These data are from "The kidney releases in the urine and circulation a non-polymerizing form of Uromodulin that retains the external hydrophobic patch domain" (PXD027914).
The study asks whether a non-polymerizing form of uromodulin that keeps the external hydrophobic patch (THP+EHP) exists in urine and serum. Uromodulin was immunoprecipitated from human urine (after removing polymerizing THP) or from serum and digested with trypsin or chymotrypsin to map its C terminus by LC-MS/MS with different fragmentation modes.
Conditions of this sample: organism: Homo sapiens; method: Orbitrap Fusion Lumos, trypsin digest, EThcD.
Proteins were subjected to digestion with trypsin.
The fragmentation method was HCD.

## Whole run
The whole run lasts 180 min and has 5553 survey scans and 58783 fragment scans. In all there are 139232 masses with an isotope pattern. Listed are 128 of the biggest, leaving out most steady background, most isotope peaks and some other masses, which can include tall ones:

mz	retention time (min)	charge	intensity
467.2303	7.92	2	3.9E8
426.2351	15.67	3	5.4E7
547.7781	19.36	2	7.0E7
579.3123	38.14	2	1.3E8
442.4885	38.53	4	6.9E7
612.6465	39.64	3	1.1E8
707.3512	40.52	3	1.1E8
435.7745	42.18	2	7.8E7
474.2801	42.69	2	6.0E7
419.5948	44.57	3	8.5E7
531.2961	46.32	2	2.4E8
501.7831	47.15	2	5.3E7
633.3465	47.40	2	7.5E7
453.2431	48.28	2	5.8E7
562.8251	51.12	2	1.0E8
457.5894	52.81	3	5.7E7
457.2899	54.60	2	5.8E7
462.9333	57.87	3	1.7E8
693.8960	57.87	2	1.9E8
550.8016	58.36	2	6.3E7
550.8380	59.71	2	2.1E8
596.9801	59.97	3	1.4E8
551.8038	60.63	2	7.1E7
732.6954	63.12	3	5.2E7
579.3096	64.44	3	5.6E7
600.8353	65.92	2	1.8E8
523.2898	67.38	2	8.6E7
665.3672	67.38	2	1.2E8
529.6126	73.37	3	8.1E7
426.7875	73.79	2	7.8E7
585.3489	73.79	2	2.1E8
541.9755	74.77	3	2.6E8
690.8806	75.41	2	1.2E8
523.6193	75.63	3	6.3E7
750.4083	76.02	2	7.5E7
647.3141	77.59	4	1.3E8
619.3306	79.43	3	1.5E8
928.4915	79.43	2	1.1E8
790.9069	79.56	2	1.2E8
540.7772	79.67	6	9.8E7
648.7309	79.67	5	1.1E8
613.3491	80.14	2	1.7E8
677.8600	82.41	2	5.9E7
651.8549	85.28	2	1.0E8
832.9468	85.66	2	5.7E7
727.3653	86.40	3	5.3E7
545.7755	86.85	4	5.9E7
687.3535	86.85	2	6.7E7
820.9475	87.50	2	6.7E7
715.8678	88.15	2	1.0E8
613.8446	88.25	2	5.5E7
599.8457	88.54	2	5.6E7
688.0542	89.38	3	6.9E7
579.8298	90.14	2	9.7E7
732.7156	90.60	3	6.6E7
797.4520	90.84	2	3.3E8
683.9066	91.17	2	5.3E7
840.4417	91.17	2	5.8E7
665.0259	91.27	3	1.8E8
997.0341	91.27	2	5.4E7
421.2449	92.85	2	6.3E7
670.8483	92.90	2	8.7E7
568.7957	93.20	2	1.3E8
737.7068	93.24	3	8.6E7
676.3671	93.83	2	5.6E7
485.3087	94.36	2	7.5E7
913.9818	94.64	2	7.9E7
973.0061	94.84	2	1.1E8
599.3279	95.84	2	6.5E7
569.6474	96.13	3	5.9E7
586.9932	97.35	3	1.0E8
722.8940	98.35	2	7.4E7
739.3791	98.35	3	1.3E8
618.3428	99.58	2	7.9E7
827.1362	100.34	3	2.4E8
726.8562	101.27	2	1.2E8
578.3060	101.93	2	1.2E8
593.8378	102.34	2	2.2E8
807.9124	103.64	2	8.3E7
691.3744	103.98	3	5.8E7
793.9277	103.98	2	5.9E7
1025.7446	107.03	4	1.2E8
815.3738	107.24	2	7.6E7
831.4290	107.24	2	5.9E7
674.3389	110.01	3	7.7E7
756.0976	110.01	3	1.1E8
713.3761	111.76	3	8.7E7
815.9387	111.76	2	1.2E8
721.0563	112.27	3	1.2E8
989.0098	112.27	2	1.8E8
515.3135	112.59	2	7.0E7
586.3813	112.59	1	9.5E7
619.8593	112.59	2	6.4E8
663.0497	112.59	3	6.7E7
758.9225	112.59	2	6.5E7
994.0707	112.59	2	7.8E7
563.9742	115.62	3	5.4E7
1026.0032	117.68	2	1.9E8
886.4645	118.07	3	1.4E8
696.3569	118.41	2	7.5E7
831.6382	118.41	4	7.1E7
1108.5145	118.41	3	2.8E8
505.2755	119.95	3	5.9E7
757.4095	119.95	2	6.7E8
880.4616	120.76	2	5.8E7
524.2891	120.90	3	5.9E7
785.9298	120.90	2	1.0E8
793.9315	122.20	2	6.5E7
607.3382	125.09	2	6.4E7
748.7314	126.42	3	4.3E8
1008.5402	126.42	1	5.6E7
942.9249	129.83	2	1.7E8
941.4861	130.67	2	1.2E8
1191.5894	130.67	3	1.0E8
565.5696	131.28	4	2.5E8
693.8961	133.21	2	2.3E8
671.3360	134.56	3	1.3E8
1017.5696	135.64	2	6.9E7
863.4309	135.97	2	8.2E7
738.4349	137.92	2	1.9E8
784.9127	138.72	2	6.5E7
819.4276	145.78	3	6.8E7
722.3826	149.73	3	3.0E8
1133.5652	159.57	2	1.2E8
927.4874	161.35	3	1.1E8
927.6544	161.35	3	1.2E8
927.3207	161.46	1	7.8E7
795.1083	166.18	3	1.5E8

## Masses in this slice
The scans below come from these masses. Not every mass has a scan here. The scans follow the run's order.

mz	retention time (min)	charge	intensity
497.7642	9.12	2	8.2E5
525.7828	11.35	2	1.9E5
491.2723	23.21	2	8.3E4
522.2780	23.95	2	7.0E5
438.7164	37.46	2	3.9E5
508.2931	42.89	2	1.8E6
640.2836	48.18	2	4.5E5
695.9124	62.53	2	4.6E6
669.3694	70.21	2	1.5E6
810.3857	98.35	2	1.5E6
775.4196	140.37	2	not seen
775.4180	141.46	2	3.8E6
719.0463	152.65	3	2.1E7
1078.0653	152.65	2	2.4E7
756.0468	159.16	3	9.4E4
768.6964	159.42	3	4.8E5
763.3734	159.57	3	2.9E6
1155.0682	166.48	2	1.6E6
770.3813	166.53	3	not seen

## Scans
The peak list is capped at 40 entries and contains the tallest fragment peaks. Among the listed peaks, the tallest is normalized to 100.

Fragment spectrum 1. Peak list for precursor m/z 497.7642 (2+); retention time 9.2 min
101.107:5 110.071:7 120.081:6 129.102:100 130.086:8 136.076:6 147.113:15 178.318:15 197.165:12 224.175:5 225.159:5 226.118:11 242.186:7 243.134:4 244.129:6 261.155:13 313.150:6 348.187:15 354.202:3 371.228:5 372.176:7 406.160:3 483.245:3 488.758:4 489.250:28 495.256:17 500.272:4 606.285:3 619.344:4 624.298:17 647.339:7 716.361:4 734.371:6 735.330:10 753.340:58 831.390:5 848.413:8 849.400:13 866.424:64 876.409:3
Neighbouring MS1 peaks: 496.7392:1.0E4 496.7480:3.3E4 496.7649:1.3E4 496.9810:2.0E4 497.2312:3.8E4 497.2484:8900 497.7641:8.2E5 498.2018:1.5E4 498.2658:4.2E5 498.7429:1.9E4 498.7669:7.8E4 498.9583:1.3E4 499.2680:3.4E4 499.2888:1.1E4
Fragment ions: 147.113 (y1+ +K) | 261.155 (y2+ +N) | 348.187 (y3+ +S) | 495.256 (y4+ +F) | 624.298 (y5+ +E) | 753.340 (y6+ +E) | 866.424 (y7+ +L) | 242.186 (b2+ +KL) | 371.228 (b3+ +E) | 500.272 (b4+ +E) | 647.339 (b5+ +F) | 734.371 (b6+ +S) | 848.413 (b7+ +N) | 129.102 (y1-H2O+) | 130.086 (y1-NH3+) | 244.129 (y2-NH3+) | 606.285 (y5-H2O+) | 735.330 (y6-H2O+) | 849.400 (y7-NH3+) | 224.175 (b2-H2O+) | 225.159 (b2-NH3+) | 354.202 (b3-NH3+) | 483.245 (b4-NH3+) | 716.361 (b6-H2O+) | 831.390 (b7-NH3+) | 101.107 (a1+) | 619.344 (a5+) | 488.758 (p-H2O++) | 489.250 (p-NH3++) | 243.134 (int LE) | 372.176 (int LEE) | 406.160 (int EEF) | 120.081 (F immonium)
Assignment: KLEEFSNK
Estimated confidence: firm

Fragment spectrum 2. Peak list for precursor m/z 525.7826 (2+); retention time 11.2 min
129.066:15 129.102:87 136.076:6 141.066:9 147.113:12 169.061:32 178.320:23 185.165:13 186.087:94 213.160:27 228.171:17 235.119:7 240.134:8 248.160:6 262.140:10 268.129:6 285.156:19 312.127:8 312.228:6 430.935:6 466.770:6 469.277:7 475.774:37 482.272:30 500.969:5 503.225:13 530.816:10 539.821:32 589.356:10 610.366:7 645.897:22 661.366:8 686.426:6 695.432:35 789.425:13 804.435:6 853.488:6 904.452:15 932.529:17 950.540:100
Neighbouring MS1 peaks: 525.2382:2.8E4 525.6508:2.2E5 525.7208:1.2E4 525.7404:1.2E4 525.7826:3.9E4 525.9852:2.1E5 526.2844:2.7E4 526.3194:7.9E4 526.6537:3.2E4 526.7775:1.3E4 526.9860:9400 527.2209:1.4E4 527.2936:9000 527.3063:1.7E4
Fragment ions: 147.113 (y1+ +K) | 262.140 (y2+ +D) | 661.366 (b5+) | 789.425 (b6+ +Q) | 904.452 (b7+ +D) | 129.102 (y1-H2O+) | 136.076 (Y immonium)
Assignment: VREYLQDK
Estimated confidence: good

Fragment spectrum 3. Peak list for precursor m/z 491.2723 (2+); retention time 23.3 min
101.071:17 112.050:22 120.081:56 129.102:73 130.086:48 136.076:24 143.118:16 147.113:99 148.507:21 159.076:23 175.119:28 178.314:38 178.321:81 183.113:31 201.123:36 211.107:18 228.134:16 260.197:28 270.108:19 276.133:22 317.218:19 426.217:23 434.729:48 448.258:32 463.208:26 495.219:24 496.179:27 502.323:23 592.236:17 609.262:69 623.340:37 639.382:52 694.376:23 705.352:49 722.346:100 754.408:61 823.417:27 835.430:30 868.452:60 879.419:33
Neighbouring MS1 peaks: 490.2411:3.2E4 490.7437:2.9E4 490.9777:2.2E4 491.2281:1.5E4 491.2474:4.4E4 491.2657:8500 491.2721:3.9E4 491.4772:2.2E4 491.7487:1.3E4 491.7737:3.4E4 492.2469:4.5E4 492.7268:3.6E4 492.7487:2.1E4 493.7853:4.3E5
Fragment ions: 147.113 (y1+ +K) | 260.197 (y2+ +I) | 502.323 (y4+ +EL) | 639.382 (y5+ +H) | 754.408 (y6+ +D) | 868.452 (y7+ +N) | 434.729 (y7++) | 228.134 (b2+ +LN) | 609.262 (b5+ +DHE) | 722.346 (b6+ +L) | 835.430 (b7+ +I) | 129.102 (y1-H2O+) | 130.086 (y1-NH3+) | 426.217 (y7-NH3++) | 211.107 (b2-NH3+) | 592.236 (b5-NH3+) | 495.219 (int DHEL) | 496.179 (int NDHE)
Assignment: LNDHELIK
Estimated confidence: firm

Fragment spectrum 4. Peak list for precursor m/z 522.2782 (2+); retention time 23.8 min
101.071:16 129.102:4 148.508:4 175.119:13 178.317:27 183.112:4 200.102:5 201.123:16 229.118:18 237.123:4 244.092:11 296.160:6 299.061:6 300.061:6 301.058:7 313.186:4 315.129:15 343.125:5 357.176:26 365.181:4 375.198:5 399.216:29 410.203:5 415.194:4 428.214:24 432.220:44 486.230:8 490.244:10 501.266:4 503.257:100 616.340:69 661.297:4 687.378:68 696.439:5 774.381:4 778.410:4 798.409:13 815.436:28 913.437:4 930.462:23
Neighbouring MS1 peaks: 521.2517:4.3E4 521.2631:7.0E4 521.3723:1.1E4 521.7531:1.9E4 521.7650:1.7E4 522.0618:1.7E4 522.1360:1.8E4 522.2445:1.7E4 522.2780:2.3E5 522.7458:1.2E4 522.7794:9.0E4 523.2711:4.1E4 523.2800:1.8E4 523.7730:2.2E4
Fragment ions: 175.119 (y1+ +R) | 375.198 (y3+ +AE) | 432.220 (y4+ +G) | 503.257 (y5+ +A) | 616.340 (y6+ +I) | 687.378 (y7+ +A) | 815.436 (y8+ +Q) | 930.462 (y9+ +D) | 229.118 (b2+ +LD) | 357.176 (b3+ +Q) | 428.214 (b4+ +A) | 415.194 (y4-NH3+) | 486.230 (y5-NH3+) | 798.409 (y8-NH3+) | 399.216 (y8-H2O++) | 913.437 (y9-NH3+) | 410.203 (b4-H2O+) | 201.123 (a2+) | 200.102 (int QA) | 244.092 (int DQ) | 313.186 (int QAI) | 315.129 (int DQA) | 101.071 (Q immonium)
Assignment: LDQAIAGAER
Estimated confidence: firm

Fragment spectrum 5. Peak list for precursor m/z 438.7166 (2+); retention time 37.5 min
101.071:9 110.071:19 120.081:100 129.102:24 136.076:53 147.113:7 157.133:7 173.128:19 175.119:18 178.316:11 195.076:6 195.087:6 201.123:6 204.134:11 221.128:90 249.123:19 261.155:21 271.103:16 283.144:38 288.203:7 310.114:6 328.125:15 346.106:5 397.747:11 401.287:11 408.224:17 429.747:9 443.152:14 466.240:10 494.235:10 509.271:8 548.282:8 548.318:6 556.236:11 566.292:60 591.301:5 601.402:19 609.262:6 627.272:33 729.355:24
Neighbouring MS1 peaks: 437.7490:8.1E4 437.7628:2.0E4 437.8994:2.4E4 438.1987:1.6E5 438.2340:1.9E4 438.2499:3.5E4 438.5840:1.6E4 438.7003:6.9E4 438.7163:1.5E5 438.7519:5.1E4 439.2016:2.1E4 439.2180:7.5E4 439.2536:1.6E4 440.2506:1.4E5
Fragment ions: 147.113 (y1+ +K) | 204.134 (y2+ +G) | 261.155 (y3+ +G) | 408.224 (y4+ +F) | 509.271 (y5+ +T) | 566.292 (y6+ +G) | 729.355 (y7+ +Y) | 129.102 (y1-H2O+) | 548.282 (y6-H2O+) | 283.144 (a2+) | 221.128 (int TF-CO) | 249.123 (int TF) | 120.081 (F immonium) | 136.076 (Y immonium)
Assignment: FYGTFGGK
Estimated confidence: firm

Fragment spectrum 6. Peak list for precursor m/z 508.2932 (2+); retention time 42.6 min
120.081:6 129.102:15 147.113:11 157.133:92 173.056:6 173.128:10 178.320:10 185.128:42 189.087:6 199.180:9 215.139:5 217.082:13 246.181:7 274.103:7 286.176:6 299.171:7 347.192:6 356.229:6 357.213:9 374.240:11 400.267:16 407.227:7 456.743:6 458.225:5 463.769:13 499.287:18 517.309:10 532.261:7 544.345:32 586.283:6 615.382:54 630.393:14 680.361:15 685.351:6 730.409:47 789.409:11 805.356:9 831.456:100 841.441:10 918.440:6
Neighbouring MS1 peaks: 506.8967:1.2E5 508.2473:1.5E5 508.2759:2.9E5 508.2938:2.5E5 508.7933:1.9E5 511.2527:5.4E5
Fragment ions: 147.113 (y1+ +K) | 246.181 (y2+ +V) | 374.240 (y3+ +Q) | 544.345 (y5+ +GI) | 615.382 (y6+ +A) | 730.409 (y7+ +D) | 831.456 (y8+ +T) | 185.128 (b2+ +AL) | 286.176 (b3+ +T) | 129.102 (y1-H2O+) | 356.229 (y3-H2O+) | 357.213 (y3-NH3+) | 407.227 (y8-H2O++) | 463.769 (y9-H2O++) | 157.133 (a2+) | 499.287 (p-H2O++) | 189.087 (int TD-CO) | 215.139 (int LT) | 217.082 (int TD) | 299.171 (int GIQ)
Assignment: ALTDAGIQVK
Estimated confidence: firm

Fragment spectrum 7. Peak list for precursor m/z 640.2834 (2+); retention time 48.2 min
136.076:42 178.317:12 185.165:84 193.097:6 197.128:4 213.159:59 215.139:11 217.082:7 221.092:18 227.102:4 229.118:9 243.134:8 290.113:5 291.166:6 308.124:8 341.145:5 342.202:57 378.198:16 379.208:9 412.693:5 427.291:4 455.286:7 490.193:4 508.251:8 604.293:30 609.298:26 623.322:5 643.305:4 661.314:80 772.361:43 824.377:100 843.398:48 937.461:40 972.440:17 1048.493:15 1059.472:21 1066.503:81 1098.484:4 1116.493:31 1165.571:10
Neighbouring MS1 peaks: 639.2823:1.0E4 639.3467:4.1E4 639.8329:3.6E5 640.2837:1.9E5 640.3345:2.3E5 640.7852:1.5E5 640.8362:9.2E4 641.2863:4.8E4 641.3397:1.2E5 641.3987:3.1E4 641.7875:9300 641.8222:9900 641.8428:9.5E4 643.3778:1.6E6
Fragment ions: 379.208 (y3+ +GFR) | 508.251 (y4+ +E) | 609.298 (y5+ +T) | 772.361 (y6+ +Y) | 843.398 (y7+ +A) | 972.440 (y8+ +E) | 1059.472 (y9+ +S) | 1116.493 (y10+ +G) | 221.092 (b2+ +YG) | 308.124 (b3+ +S) | 1098.484 (y10-H2O+) | 290.113 (b3-H2O+) | 490.193 (b5-H2O+) | 193.097 (a2+) | 136.076 (Y immonium)
Assignment: YGSEAYTEGFR
Estimated confidence: firm
Likely also present: IVEIYGPESSGK, 2+, precursor 639.83. Ions: 213.159 (b2+) | 291.166 (y3+) | 342.202 (b3+) | 378.198 (y4+) | 455.286 (b4+) | 604.293 (y6+) | 661.314 (y7+) | 824.377 (y8+) | 937.461 (y9+) | 1066.503 (y10+) | 1165.571 (y11+)

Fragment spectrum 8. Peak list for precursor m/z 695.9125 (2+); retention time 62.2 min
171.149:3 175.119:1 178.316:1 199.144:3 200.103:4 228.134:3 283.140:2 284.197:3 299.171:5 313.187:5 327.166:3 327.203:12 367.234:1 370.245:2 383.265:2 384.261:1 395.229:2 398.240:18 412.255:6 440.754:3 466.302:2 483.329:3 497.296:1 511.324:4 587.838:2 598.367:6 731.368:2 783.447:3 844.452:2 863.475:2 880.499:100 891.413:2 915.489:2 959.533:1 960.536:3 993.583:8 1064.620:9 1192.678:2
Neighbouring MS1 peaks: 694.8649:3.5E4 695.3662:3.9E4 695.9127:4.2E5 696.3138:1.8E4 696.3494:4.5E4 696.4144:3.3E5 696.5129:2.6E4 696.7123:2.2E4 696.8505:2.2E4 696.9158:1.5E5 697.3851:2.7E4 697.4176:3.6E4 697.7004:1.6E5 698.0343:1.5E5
Fragment ions: 175.119 (y1+ +R) | 598.367 (y6+) | 783.447 (y8+ +GQ) | 880.499 (y9+ +P) | 440.754 (y9++) | 993.583 (y10+ +L) | 497.296 (y10++) | 1064.620 (y11+ +A) | 1192.678 (y12+ +Q) | 199.144 (b2+ +VV) | 327.203 (b3+ +Q) | 398.240 (b4+ +A) | 511.324 (b5+ +L) | 863.475 (y9-NH3+) | 171.149 (a2+) | 370.245 (a4+) | 483.329 (a5+) | 200.103 (int QA) | 228.134 (int VQ) | 283.140 (int PGQ) | 299.171 (int VQA) | 313.187 (int QAL) | 412.255 (int VQAL)
Assignment: VVQALPGQPLAAAR
Estimated confidence: firm

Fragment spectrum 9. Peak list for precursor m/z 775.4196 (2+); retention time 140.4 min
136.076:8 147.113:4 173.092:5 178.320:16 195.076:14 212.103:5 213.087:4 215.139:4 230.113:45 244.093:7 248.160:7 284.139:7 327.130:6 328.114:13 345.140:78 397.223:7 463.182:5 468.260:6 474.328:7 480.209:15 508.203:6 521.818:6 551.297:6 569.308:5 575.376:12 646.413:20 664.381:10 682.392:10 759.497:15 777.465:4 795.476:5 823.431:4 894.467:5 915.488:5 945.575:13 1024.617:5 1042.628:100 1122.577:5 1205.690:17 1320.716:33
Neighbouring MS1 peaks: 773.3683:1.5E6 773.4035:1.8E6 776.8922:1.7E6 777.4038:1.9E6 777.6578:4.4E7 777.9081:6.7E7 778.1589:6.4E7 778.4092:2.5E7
Fragment ions: 147.113 (y1+ +K) | 248.160 (y2+ +T) | 474.328 (y4+ +LL) | 575.376 (y5+ +T) | 646.413 (y6+ +A) | 759.497 (y7+ +L) | 945.575 (y8+ +W) | 1042.628 (y9+ +P) | 521.818 (y9++) | 1205.690 (y10+ +Y) | 1320.716 (y11+ +D) | 230.113 (b2+ +TQ) | 345.140 (b3+ +D) | 508.203 (b4+ +Y) | 1024.617 (y9-H2O+) | 212.103 (b2-H2O+) | 213.087 (b2-NH3+) | 327.130 (b3-H2O+) | 328.114 (b3-NH3+) | 480.209 (a4+) | 173.092 (int AT) | 215.139 (int TL) | 244.093 (int QD) | 284.139 (int PW) | 397.223 (int PWL) | 468.260 (int PWLA) | 569.308 (int PWLAT) | 682.392 (int PWLATL) | 136.076 (Y immonium)
Assignment: TQDYPWLATLLTK
Estimated confidence: firm

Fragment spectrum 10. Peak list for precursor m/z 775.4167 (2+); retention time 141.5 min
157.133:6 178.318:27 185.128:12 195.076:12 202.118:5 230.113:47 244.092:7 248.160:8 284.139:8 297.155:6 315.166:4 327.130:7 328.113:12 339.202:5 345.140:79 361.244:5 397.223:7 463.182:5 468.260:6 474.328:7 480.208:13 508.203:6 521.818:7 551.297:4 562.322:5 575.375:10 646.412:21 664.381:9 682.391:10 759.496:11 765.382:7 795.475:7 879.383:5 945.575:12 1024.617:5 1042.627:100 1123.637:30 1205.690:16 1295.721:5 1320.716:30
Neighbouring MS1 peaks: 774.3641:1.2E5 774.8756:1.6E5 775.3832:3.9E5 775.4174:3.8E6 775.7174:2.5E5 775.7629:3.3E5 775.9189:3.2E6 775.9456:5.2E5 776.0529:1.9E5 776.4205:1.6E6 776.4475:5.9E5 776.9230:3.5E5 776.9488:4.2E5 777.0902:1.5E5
The same precursor as scan 9. Shared peaks include that scan's y5+, y6+, y7+, y8+, y9+, y9++, y10+ and y11+.
Fragment ions: 248.160 (y2+ +TK) | 361.244 (y3+ +L) | 474.328 (y4+ +L) | 575.375 (y5+ +T) | 646.412 (y6+ +A) | 759.496 (y7+ +L) | 945.575 (y8+ +W) | 1042.627 (y9+ +P) | 521.818 (y9++) | 1205.690 (y10+ +Y) | 1320.716 (y11+ +D) | 230.113 (b2+ +TQ) | 345.140 (b3+ +D) | 508.203 (b4+ +Y) | 1024.617 (y9-H2O+) | 327.130 (b3-H2O+) | 328.113 (b3-NH3+) | 202.118 (a2+) | 480.208 (a4+) | 157.133 (int LA-CO) | 185.128 (int LA) | 244.092 (int QD) | 284.139 (int PW) | 397.223 (int PWL) | 468.260 (int PWLA) | 682.391 (int PWLATL)
Assignment: TQDYPWLATLLTK
Estimated confidence: firm

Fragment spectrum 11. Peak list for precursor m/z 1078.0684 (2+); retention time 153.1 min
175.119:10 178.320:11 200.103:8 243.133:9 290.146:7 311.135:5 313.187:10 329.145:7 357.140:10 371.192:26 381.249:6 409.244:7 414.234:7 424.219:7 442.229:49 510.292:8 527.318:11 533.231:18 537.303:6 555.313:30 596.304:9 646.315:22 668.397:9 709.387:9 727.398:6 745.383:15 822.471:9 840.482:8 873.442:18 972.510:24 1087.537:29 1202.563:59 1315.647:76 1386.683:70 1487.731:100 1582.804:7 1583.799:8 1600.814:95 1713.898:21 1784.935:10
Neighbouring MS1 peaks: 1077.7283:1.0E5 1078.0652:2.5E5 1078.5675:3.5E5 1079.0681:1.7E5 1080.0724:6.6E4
Fragment ions: 175.119 (y1+ +R) | 290.146 (y2+ +D) | 533.231 (y4+ +NE) | 646.315 (y5+ +L) | 745.383 (y6+ +V) | 873.442 (y7+ +Q) | 972.510 (y8+ +V) | 1087.537 (y9+ +D) | 1202.563 (y10+ +D) | 1315.647 (y11+ +L) | 1386.683 (y12+ +A) | 1487.731 (y13+ +T) | 1600.814 (y14+ +L) | 1713.898 (y15+ +I) | 1784.935 (y16+ +A) | 243.133 (b2+ +LE) | 371.192 (b3+ +Q) | 442.229 (b4+ +A) | 555.313 (b5+ +I) | 668.397 (b6+ +L) | 840.482 (b8+ +TA) | 1582.804 (y14-H2O+) | 1583.799 (y14-NH3+) | 424.219 (b4-H2O+) | 537.303 (b5-H2O+) | 822.471 (b8-H2O+) | 414.234 (a4+) | 527.318 (a5+) | 200.103 (int QA) | 311.135 (int EQA-H2O) | 313.187 (int QAI) | 329.145 (int EQA)
Assignment: LEQAILTALDDVQVLNEDR
Estimated confidence: firm

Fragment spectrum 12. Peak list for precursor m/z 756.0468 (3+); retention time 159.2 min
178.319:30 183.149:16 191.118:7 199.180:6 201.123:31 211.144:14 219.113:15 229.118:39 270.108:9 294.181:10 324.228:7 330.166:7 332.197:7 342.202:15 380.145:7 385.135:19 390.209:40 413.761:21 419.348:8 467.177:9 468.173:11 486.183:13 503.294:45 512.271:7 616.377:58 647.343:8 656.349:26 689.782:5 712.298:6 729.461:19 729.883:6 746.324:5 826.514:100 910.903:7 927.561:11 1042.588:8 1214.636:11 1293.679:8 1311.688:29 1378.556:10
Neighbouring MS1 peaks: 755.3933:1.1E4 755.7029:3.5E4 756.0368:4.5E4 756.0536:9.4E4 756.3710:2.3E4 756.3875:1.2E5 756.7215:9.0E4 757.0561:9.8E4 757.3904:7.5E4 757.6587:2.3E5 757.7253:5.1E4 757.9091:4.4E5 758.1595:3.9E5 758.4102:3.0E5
Fragment ions: 390.209 (y4+) | 503.294 (y5+ +I) | 616.377 (y6+ +I) | 729.461 (y7+ +I) | 826.514 (y8+ +P) | 413.761 (y8++) | 927.561 (y9+ +T) | 1042.588 (y10+ +D) | 1214.636 (y12+ +GD) | 1311.688 (y13+ +P) | 656.349 (y13++) | 729.883 (y14++ +F) | 229.118 (b2+ +DL) | 342.202 (b3+ +L) | 1293.679 (y13-H2O+) | 647.343 (y13-H2O++) | 512.271 (b5-H2O+) | 201.123 (a2+) | 183.149 (int PI-CO) | 211.144 (int PI) | 270.108 (int PGD) | 324.228 (int PII) | 380.145 (int TYD) | 385.135 (int PGDD) | 467.177 (int STYD) | 486.183 (int PGDDT)
Assignment: DLLSTYDFPGDDTPIIIGSAR
Estimated confidence: firm

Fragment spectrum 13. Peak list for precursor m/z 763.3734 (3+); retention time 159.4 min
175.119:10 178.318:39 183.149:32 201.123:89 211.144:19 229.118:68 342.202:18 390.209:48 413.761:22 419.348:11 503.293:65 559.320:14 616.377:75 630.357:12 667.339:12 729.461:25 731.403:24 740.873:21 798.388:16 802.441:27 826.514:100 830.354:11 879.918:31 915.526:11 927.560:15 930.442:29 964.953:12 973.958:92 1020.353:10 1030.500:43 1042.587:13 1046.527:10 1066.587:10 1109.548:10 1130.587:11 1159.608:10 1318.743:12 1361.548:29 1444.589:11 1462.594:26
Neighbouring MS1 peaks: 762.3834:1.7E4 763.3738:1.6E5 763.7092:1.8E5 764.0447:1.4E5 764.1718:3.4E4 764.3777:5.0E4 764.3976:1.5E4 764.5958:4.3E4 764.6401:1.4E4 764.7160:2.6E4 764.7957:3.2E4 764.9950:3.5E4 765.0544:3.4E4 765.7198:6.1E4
Compared with scan 12, this peptide measures about 21.98 Da heavier. Shared peaks include that scan's y4+, y5+, y6+, y7+, y8+, y8++, y9+ and y10+.
Fragment ions: 175.119 (y1+ +R) | 390.209 (y4+ +GSA) | 503.293 (y5+ +I) | 616.377 (y6+ +I) | 729.461 (y7+ +I) | 826.514 (y8+ +P) | 413.761 (y8++) | 927.560 (y9+ +T) | 1042.587 (y10+ +D) | 798.388 (y15++) | 879.918 (y16++ +Y) | 930.442 (y17++ +T) | 973.958 (y18++ +S) | 1030.500 (y19++ +L) | 229.118 (b2+ +DL) | 342.202 (b3+ +L) | 830.354 (b7+) | 1361.548 (b12+) | 1462.594 (b13+ +T) | 964.953 (y18-H2O++) | 1444.589 (b13-H2O+) | 201.123 (a2+) | 183.149 (int PI-CO) | 211.144 (int PI)
Assignment: DLLSTYDFPGDDTPIIIGSAR with a sodium ion in place of a proton (+21.982 Da) (unlocalised)
Estimated confidence: good

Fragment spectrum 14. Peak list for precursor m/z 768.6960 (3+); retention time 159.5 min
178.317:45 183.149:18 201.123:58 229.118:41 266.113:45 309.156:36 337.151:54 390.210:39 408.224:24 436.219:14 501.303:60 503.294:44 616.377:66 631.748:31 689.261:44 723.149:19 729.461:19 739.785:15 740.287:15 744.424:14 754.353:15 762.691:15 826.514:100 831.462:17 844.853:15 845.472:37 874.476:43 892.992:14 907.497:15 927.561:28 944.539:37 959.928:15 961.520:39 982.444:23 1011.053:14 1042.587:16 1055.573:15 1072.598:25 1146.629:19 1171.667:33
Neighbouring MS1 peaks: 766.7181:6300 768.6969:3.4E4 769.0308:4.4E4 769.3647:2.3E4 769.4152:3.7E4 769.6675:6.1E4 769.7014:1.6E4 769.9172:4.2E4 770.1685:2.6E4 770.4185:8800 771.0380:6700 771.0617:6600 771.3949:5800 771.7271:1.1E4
Fragment ions: 390.210 (y4+) | 503.294 (y5+ +I) | 616.377 (y6+ +I) | 729.461 (y7+ +I) | 826.514 (y8+ +P) | 927.561 (y9+ +T) | 1042.587 (y10+ +D) | 229.118 (b2+ +DL) | 201.123 (a2+) | 762.691 (p-H2O+++)
Assignment: DLLSTYDFPGDDTPIIIGSAR, carrying a calcium ion in place of two protons (+37.947 Da) at an undetermined site
Estimated confidence: tentative

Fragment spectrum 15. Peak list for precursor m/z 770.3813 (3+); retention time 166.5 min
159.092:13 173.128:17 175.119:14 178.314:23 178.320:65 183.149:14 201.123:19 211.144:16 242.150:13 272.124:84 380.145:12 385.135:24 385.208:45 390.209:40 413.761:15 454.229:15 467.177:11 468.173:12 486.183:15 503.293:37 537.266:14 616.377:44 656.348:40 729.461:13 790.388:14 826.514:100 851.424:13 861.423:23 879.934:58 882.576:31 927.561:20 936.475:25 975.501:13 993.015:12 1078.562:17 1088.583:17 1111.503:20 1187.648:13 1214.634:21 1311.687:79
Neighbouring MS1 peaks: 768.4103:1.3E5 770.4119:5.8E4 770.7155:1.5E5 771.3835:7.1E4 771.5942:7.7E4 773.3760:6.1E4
Against scan 12, this peptide measures about 43.00 Da heavier. Shared peaks include scan 12's y6+, y7+, y8+, y8++, y9+, y12+, y13+ and y13++. Moved by the same mass: scan 12's b2+ to 272.124, b3+ to 385.208.
Fragment ions: 175.119 (y1+ +R) | 390.209 (y4+ +GSA) | 503.293 (y5+ +I) | 616.377 (y6+ +I) | 729.461 (y7+ +I) | 826.514 (y8+ +P) | 413.761 (y8++) | 927.561 (y9+ +T) | 1214.634 (y12+ +GDD) | 1311.687 (y13+ +P) | 656.348 (y13++) | 272.124 (b2+ +(carb)-DL) | 385.208 (b3+ +L) | 454.229 (b4-H2O+) | 173.128 (int LS-CO) | 183.149 (int PI-CO) | 201.123 (int LS) | 211.144 (int PI) | 380.145 (int TYD) | 385.135 (int PGDD) | 467.177 (int STYD) | 486.183 (int PGDDT)
Assignment: (carb)-DLLSTYDFPGDDTPIIIGSAR
Estimated confidence: good

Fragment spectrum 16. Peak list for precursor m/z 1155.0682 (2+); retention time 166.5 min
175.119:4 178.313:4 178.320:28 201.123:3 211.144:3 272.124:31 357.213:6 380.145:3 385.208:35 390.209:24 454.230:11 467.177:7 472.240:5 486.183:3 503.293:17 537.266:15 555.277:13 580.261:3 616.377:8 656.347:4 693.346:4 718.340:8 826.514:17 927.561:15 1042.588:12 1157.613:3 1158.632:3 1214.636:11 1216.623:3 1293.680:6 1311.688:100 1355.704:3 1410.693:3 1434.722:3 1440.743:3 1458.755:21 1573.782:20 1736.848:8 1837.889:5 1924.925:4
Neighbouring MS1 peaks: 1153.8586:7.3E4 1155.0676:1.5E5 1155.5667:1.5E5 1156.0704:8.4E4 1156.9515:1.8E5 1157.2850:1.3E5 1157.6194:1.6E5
Same neutral mass as scan 15, in a different charge state and at about the same time. Recurring here: that scan's y4+, y5+, y6+, y8+, y9+, y12+, y13+ and y13++.
Fragment ions: 175.119 (y1+ +R) | 390.209 (y4+ +GSA) | 503.293 (y5+ +I) | 616.377 (y6+ +I) | 826.514 (y8+ +PI) | 927.561 (y9+ +T) | 1042.588 (y10+ +D) | 1157.613 (y11+ +D) | 1214.636 (y12+ +G) | 1311.688 (y13+ +P) | 656.347 (y13++) | 1458.755 (y14+ +F) | 1573.782 (y15+ +D) | 1736.848 (y16+ +Y) | 1837.889 (y17+ +T) | 1924.925 (y18+ +S) | 272.124 (b2+ +(carb)-DL) | 385.208 (b3+ +L) | 472.240 (b4+ +S) | 1293.680 (y13-H2O+) | 1440.743 (y14-H2O+) | 454.230 (b4-H2O+) | 555.277 (b5-H2O+) | 718.340 (b6-H2O+) | 357.213 (a3+) | 201.123 (int LS) | 211.144 (int PI) | 380.145 (int TYD) | 467.177 (int STYD) | 486.183 (int PGDDT)
Assignment: (carb)-DLLSTYDFPGDDTPIIIGSAR
Estimated confidence: good

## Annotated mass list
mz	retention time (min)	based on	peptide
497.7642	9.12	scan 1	KLEEFSNK
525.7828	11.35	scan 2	VREYLQDK
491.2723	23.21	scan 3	LNDHELIK
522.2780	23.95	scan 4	LDQAIAGAER
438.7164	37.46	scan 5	FYGTFGGK
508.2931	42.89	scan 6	ALTDAGIQVK
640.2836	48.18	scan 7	YGSEAYTEGFR
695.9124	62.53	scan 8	VVQALPGQPLAAAR
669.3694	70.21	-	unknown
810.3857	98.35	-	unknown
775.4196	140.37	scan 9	TQDYPWLATLLTK
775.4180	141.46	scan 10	TQDYPWLATLLTK
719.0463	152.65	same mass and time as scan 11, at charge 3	LEQAILTALDDVQVLNEDR
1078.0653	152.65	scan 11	LEQAILTALDDVQVLNEDR
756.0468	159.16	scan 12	DLLSTYDFPGDDTPIIIGSAR
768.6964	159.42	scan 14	DLLSTYDFPGDDTPIIIGSAR and a calcium ion in place of two protons (+37.947 Da), position not fixed by the fragments (only a guess)
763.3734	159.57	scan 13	DLLSTYDFPGDDTPIIIGSAR with a sodium ion in place of a proton (+21.982 Da) (unlocalised)
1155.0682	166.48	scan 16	(carb)-DLLSTYDFPGDDTPIIIGSAR
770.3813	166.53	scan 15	(carb)-DLLSTYDFPGDDTPIIIGSAR